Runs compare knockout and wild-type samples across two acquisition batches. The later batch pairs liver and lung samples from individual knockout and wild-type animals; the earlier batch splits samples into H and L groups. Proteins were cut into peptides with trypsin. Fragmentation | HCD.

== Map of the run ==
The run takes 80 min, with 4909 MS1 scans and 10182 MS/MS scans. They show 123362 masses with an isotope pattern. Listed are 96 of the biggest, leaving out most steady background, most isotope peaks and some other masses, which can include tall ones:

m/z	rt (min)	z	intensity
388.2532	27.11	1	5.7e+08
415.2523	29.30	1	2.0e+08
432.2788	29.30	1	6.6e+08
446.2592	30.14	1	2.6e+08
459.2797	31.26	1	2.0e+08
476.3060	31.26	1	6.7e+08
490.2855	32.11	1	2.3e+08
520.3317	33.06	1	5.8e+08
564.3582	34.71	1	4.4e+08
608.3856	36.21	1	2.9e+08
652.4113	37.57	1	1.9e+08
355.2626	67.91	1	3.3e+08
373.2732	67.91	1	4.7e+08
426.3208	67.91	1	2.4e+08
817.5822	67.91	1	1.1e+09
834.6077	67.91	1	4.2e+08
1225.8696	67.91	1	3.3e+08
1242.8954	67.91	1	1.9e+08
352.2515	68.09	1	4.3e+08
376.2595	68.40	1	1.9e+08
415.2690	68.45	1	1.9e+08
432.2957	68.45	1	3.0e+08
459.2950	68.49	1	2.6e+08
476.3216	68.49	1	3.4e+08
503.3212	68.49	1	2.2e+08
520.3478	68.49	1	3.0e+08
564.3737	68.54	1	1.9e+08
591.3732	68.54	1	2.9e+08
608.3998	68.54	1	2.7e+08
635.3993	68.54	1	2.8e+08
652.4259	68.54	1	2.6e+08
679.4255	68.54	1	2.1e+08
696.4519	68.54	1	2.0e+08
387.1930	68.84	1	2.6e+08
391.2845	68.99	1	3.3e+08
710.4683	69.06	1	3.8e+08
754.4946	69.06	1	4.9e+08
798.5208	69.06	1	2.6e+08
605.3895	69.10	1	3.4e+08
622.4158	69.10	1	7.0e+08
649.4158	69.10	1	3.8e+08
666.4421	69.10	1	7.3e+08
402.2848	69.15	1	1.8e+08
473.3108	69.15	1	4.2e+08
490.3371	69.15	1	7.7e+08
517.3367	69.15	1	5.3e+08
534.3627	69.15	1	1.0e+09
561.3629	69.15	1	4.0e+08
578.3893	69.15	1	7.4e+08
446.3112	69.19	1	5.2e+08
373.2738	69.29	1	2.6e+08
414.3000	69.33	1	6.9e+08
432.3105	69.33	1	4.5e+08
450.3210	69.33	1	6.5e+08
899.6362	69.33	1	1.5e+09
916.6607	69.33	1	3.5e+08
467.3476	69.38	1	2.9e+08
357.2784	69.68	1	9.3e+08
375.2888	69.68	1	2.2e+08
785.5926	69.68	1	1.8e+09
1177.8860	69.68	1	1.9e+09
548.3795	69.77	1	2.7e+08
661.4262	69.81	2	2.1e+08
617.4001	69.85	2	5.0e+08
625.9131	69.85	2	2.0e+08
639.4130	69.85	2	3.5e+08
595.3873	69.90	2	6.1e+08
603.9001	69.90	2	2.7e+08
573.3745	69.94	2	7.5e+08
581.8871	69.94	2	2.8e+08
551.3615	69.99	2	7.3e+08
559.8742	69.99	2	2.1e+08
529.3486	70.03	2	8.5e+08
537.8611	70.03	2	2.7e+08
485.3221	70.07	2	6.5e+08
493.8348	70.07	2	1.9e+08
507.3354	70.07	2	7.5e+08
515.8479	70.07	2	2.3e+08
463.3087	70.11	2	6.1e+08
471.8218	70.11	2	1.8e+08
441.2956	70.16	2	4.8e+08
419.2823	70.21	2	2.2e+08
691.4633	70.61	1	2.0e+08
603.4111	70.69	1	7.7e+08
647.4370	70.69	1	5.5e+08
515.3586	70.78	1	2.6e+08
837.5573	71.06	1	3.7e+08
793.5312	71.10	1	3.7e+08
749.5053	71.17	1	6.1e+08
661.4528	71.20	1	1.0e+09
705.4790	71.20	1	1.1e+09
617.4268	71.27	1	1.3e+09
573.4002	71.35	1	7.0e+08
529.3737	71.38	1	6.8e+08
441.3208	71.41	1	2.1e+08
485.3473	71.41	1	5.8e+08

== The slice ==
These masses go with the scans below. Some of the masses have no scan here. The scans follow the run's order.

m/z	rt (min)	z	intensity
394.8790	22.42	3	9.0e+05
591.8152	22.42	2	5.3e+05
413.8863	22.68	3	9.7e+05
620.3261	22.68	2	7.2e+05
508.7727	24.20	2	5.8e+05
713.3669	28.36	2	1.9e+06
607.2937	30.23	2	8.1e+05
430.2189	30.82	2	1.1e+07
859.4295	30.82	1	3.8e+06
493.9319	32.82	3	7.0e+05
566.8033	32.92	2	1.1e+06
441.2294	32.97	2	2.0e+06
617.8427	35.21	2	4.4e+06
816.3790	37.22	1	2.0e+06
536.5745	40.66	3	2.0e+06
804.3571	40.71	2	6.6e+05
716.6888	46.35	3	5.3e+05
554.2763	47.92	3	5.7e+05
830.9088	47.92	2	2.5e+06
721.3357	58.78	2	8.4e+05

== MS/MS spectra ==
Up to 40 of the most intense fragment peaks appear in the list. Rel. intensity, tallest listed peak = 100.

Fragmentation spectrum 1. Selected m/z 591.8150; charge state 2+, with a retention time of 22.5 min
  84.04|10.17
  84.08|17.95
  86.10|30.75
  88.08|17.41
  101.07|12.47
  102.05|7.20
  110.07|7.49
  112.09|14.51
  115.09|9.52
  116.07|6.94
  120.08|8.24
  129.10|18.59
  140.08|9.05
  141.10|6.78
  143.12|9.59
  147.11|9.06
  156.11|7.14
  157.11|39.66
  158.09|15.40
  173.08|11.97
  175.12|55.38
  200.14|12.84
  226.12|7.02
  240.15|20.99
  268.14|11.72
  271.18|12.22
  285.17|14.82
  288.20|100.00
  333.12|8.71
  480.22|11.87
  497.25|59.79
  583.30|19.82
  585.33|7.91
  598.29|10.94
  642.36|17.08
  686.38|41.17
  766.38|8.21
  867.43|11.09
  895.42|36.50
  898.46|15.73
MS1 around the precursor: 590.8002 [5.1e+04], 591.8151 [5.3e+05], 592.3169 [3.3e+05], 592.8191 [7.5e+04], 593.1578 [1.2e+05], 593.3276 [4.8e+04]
Best hit: RQPDTPAELR [very strong, 99%]
Peak labels: 84.04: imm(E-18), 86.10: imm(L/I), 101.07: imm(Q), 102.05: imm(E), 112.09: imm(R-17), 157.11: y1-18, 158.09: y1-17, 175.12: y1, 226.12: internal-QP, 268.14: b2-17, 271.18: y2-17, 285.17: b2, 288.20: y2, 480.22: b4-17, 497.25: b4, 583.30: precursor-17(2+), 585.33: y5, 598.29: b5, 686.38: y6, 766.38: b7, 867.43: a8, 895.42: b8, 898.46: y8

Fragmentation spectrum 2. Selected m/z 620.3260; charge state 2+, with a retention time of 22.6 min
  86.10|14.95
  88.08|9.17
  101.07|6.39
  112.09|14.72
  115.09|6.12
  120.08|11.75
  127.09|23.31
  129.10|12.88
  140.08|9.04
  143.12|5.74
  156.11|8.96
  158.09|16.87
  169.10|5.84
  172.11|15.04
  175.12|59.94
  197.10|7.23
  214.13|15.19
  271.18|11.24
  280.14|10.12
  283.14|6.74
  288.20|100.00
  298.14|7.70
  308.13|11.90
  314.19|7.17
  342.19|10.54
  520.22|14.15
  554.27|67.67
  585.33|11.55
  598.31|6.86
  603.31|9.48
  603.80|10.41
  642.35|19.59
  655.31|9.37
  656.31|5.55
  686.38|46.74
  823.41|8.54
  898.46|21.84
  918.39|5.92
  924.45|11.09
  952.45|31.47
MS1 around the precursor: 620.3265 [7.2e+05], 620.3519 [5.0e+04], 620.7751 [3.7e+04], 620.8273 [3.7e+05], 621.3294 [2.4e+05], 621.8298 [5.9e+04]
Relative to scan 1, the neutral mass is about 57.02 Da heavier. Shared peaks include scan 1's y1, y2, y5, y6 and y8. Shifted by that mass: scan 1's b2 to 342.19, b4 to 554.27, b5 to 655.31, b7 to 823.41, b8 to 952.45.
Best hit: (+57.02)-RQPDTPAELR [strong, 85%]; none of these [very weak, 15%]
Peak labels: 86.10: imm(L/I), 101.07: imm(Q), 112.09: imm(R-17), 158.09: y1-17, 169.10: internal-PA, 175.12: y1, 214.13: b1, 271.18: y2-17, 288.20: y2, 298.14: internal-PAE, 314.19: a2, 342.19: b2, 554.27: b4, 585.33: y5, 655.31: b5, 686.38: y6, 823.41: b7, 898.46: y8, 924.45: a8, 952.45: b8

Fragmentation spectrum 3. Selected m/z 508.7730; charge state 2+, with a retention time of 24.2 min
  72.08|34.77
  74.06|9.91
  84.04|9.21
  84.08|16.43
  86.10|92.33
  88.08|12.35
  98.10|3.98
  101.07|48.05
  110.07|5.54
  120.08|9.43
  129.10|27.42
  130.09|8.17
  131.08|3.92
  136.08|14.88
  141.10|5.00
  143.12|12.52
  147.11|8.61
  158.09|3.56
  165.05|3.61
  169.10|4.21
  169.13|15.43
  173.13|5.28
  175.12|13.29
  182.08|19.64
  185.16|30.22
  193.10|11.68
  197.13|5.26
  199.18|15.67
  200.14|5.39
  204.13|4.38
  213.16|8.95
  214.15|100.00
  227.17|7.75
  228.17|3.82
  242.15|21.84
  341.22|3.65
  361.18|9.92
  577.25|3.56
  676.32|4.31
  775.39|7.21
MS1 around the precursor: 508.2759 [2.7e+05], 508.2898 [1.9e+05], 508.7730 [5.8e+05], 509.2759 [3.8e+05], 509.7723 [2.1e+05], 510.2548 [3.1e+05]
Best hit: (+57.02)-AIVVTDGER [moderate, 70%]; none of these [very weak, 30%]
Peak labels: 72.08: imm(V), 74.06: imm(T), 84.04: imm(E-18), 86.10: imm(L/I), 101.07: a1, 158.09: y1-17, 175.12: y1, 185.16: internal-IV-28, 213.16: internal-IV, 214.15: a2, 242.15: b2, 341.22: b3, 361.18: y3, 577.25: y5, 676.32: y6, 775.39: y7

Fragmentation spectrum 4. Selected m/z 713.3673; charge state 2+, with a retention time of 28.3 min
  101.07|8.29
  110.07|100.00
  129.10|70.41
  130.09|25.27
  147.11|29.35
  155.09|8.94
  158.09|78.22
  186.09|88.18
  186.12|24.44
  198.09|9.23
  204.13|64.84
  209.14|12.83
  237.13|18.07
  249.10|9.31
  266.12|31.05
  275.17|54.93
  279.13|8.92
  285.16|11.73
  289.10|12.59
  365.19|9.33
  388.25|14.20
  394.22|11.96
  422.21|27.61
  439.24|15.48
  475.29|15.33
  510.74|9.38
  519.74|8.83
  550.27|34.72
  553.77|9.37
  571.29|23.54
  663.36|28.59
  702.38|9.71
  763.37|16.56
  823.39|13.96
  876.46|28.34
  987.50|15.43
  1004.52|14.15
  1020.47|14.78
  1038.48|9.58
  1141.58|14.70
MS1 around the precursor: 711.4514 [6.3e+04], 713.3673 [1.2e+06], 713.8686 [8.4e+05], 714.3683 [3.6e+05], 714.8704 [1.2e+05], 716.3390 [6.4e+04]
Best hit: (+57.02)-GAVHQLC(+57.02)QSLAGK [moderate, 70%]; none of these [very weak, 30%]
Peak labels: 101.07: imm(Q), 110.07: imm(H), 129.10: y1-18, 130.09: y1-17, 147.11: y1, 158.09: a2, 186.09: b2, 186.12: y2-18, 204.13: y2, 209.14: internal-VH-28, 237.13: internal-VH, 266.12: internal-HQ, 275.17: y3, 285.16: b3, 289.10: internal-C(+57.02)Q, 365.19: internal-VHQ, 388.25: y4, 394.22: a4, 422.21: b4, 475.29: y5, 510.74: b9-18(2+), 519.74: b9(2+), 550.27: b5, 571.29: y10(2+), 663.36: b6, 763.37: y7, 823.39: b7, 876.46: y8, 987.50: y9-17, 1004.52: y9, 1020.47: b9-18, 1038.48: b9, 1141.58: y10

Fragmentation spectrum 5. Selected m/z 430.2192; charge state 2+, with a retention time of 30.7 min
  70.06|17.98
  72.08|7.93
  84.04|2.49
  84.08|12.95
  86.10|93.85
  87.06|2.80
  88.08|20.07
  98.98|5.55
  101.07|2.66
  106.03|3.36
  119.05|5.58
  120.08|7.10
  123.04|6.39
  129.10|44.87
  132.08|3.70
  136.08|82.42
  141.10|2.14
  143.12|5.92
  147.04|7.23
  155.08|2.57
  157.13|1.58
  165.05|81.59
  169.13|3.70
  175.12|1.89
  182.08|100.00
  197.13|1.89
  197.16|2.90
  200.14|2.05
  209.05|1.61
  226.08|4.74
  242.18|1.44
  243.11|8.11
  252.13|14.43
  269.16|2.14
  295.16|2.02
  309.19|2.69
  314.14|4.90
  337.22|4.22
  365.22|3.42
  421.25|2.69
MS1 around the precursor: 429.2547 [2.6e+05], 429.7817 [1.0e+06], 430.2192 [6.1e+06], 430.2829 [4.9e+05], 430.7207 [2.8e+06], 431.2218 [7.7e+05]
Best hit: NQAPPGLY [strong, 90%]
Peak labels: 70.06: imm(P), 84.04: imm(Q-17), 86.10: imm(L/I), 87.06: a1, 101.07: imm(Q), 136.08: imm(Y), 155.08: internal-PG, 182.08: y1, 226.08: b2-17, 243.11: b2, 252.13: internal-PPG, 295.16: y2, 314.14: b3, 365.22: internal-PPGL

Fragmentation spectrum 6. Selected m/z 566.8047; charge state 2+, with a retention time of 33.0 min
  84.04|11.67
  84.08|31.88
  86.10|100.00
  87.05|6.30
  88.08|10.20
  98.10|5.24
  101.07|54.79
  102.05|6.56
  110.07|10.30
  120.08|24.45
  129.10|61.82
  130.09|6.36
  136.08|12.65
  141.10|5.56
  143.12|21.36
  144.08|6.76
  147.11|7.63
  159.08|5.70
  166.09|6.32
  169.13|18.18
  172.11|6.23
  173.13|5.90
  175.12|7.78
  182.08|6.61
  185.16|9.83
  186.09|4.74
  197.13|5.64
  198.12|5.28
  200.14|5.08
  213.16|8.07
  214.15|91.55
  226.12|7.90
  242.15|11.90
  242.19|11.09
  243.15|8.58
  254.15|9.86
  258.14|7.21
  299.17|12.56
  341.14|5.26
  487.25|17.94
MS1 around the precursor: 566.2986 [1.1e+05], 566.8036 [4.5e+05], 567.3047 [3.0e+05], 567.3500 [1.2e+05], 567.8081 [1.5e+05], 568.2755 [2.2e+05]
Best hit: (+57.02)-AIGVTFPQDK [weak, 40%]; none of these [weak, 60%]
Peak labels: 84.04: imm(Q-17), 84.08: imm(K-17), 86.10: imm(L/I), 101.07: a1, 120.08: imm(F), 129.10: y1-18, 130.09: y1-17, 147.11: y1, 198.12: internal-PQ-28, 214.15: a2, 226.12: internal-PQ, 242.15: b2, 258.14: internal-GVT, 299.17: b3, 341.14: internal-PQD, 487.25: y4

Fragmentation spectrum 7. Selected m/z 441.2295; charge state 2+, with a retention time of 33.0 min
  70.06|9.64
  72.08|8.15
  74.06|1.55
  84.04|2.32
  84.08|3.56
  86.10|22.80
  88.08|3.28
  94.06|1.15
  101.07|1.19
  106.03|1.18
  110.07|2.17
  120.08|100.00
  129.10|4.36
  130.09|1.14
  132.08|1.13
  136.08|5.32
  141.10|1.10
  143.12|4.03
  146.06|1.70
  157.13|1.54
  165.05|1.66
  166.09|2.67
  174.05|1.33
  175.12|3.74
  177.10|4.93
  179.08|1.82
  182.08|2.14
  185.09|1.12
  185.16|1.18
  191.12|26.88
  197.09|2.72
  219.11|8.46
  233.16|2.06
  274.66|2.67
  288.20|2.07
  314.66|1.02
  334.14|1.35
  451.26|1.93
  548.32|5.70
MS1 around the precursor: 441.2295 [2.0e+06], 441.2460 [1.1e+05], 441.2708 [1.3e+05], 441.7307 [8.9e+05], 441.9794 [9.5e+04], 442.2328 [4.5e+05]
Best hit: FADPYLR [weak, 40%]; none of these [weak, 60%]
Peak labels: 70.06: imm(P), 86.10: imm(L/I), 120.08: imm(F), 136.08: imm(Y), 175.12: y1, 191.12: a2, 219.11: b2, 274.66: y4(2+), 288.20: y2, 334.14: b3, 451.26: y3, 548.32: y4

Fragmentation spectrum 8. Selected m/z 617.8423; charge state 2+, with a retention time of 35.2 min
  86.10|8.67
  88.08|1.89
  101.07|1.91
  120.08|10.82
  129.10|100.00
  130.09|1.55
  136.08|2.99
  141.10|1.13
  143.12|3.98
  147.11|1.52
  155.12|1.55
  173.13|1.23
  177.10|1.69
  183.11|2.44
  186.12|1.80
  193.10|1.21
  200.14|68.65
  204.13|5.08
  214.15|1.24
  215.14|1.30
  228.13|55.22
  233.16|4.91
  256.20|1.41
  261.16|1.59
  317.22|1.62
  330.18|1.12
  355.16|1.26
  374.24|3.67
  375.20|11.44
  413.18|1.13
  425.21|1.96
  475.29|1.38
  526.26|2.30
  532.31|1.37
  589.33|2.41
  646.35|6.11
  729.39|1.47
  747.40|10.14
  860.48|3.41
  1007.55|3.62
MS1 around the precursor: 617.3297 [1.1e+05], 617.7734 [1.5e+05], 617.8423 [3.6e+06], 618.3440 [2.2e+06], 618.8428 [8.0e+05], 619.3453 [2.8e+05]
Best hit: (+57.02)-VAFITGGGTGLGK [moderate, 75%]; none of these [very weak, 25%]
Peak labels: 86.10: imm(L/I), 120.08: imm(F), 129.10: a1, 130.09: y1-17, 147.11: y1, 186.12: y2-18, 200.14: a2, 204.13: y2, 215.14: internal-IT, 228.13: b2, 233.16: internal-FI-28, 261.16: internal-FI, 317.22: y3, 374.24: y4, 375.20: b3, 475.29: y5, 532.31: y6, 589.33: b5, 646.35: b6, 729.39: y9-18, 747.40: y9, 860.48: y10, 1007.55: y11

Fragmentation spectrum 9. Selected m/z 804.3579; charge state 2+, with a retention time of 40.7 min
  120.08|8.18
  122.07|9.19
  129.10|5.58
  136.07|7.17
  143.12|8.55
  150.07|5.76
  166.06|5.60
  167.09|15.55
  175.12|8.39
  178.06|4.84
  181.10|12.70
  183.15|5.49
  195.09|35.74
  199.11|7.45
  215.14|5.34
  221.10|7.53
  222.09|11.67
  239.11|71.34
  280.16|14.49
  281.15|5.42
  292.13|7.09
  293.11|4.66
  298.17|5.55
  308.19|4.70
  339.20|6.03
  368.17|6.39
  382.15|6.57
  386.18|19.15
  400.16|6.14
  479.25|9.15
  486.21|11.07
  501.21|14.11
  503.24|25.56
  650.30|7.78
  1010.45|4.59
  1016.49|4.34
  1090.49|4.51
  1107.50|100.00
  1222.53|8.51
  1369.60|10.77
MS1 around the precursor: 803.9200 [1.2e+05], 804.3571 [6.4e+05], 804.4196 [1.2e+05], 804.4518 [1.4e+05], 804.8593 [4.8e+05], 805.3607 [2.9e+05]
Best hit: THFDPSC(+57.02)LFPAC(+57.02)R [very strong, 99%]
Peak labels: 120.08: imm(F), 175.12: y1, 221.10: b2-18, 239.11: b2, 368.17: b3-18, 386.18: b3, 400.16: internal-HFD, 486.21: y4-17, 501.21: b4, 503.24: y4, 650.30: y5, 1010.45: y8, 1107.50: y9, 1222.53: y10, 1369.60: y11

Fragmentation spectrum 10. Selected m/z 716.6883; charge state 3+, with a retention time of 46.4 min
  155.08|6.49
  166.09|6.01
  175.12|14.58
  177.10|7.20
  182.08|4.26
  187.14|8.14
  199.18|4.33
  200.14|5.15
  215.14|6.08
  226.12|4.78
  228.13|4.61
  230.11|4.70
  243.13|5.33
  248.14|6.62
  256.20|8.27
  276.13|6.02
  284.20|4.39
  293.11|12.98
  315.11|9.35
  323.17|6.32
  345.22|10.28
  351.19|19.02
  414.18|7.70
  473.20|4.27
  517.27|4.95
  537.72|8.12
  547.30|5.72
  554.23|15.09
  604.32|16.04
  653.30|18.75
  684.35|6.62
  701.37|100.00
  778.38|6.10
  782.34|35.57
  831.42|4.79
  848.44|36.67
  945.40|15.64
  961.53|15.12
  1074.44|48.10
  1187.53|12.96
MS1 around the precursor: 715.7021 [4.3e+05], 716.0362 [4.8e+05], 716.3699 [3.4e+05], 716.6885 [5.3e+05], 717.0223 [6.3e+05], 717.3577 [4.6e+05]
Best hit: GSSH(+57.02)QVEYEILFPGC(+57.02)VLR [very weak, 35%]; (+57.02)-GSSHQVEYEILFPGC(+57.02)VLR [very weak, 25%]; none of these [weak, 40%]
These differ only in where the modification sits.
Peak labels, assuming the first: 155.08: internal-PG, 175.12: y1, 200.14: internal-QV-28, 215.14: internal-EI-28, 228.13: internal-QV, 243.13: internal-EI, 293.11: internal-EY, 315.11: internal-PGC(+57.02), 351.19: y6(2+), 414.18: internal-PGC(+57.02)V, 473.20: b8(2+), 537.72: b9(2+), 547.30: y4, 554.23: b5, 604.32: y5, 653.30: b6, 684.35: y6-17, 701.37: y6, 782.34: b7, 831.42: y7-17, 848.44: y7, 945.40: b8, 961.53: y8, 1074.44: b9, 1187.53: b10

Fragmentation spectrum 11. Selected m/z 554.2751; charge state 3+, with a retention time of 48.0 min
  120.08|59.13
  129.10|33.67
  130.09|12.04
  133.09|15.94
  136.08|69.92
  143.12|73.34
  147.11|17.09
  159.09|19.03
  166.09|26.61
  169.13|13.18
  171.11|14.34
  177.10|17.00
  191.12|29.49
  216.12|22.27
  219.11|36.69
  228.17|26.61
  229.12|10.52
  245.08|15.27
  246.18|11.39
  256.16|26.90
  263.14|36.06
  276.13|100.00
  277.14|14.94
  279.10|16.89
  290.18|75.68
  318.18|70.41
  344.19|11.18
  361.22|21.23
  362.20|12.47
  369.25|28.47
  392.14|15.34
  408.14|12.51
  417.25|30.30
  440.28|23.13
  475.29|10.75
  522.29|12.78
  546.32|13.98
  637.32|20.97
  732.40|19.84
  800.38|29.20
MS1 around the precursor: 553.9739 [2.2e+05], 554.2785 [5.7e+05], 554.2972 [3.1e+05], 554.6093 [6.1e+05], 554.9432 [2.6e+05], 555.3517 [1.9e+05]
Best hit: (+57.02)-IFVEESVYDEFVK [strong, 90%]
Peak labels: 120.08: imm(F), 129.10: y1-18, 130.09: y1-17, 136.08: imm(Y), 143.12: a1, 147.11: y1, 171.11: b1, 228.17: y2-18, 229.12: internal-VE, 245.08: internal-DE, 246.18: y2, 263.14: internal-VY, 279.10: internal-YD, 290.18: a2, 318.18: b2, 392.14: internal-DEF, 408.14: internal-YDE, 417.25: b3, 522.29: y4, 637.32: y5, 800.38: y6

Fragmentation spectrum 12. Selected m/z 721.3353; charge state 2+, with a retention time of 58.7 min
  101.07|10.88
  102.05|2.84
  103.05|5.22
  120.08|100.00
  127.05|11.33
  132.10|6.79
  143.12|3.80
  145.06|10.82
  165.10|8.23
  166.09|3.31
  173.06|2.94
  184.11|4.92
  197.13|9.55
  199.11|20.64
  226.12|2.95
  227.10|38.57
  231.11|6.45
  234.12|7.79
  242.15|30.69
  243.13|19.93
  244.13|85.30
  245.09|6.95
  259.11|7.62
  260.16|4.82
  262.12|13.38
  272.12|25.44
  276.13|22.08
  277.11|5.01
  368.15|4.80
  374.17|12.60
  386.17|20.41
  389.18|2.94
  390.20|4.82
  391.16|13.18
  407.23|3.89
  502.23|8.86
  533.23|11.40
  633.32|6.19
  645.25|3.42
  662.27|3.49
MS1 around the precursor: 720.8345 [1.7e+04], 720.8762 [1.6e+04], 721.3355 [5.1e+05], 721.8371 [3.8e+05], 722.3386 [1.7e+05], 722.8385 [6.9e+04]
Best hit: (+57.02)-DVNFEFPEFQL [moderate, 80%]; D(+57.02)VNFEFPEFQL [very weak, 5%]; none of these [very weak, 15%]
These differ only in where the modification sits.
Peak labels, assuming the first: 101.07: imm(Q), 102.05: imm(E), 120.08: imm(F), 132.10: y1, 145.06: a1, 173.06: b1, 199.11: internal-PE-28, 227.10: internal-PE, 234.12: internal-NF-28, 242.15: y2-18, 243.13: y2-17, 244.13: a2, 260.16: y2, 262.12: internal-NF, 272.12: b2, 276.13: internal-FQ, 368.15: b3-18, 374.17: internal-EFP, 386.17: b3, 390.20: y3-17, 407.23: y3, 502.23: internal-PEFQ, 533.23: b4, 633.32: y5, 645.25: b5-17, 662.27: b5

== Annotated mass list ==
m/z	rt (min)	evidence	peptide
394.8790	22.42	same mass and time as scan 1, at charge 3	RQPDTPAELR
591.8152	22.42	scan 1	RQPDTPAELR
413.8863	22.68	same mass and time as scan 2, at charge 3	(+57.02)-RQPDTPAELR
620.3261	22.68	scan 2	(+57.02)-RQPDTPAELR
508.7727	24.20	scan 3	(+57.02)-AIVVTDGER (uncertain)
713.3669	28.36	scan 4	(+57.02)-GAVHQLC(+57.02)QSLAGK (uncertain)
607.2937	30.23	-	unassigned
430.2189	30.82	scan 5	NQAPPGLY
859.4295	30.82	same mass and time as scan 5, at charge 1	NQAPPGLY
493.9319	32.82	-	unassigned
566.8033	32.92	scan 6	(+57.02)-AIGVTFPQDK (only a guess)
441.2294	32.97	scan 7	FADPYLR (only a guess)
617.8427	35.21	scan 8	(+57.02)-VAFITGGGTGLGK (uncertain)
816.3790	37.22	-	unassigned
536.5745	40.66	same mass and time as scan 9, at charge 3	THFDPSC(+57.02)LFPAC(+57.02)R
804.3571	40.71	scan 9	THFDPSC(+57.02)LFPAC(+57.02)R
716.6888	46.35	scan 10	GSSH(+57.02)QVEYEILFPGC(+57.02)VLR (only a guess)
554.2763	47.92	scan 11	(+57.02)-IFVEESVYDEFVK
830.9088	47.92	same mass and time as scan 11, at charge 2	(+57.02)-IFVEESVYDEFVK
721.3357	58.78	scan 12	(+57.02)-DVNFEFPEFQL (site uncertain)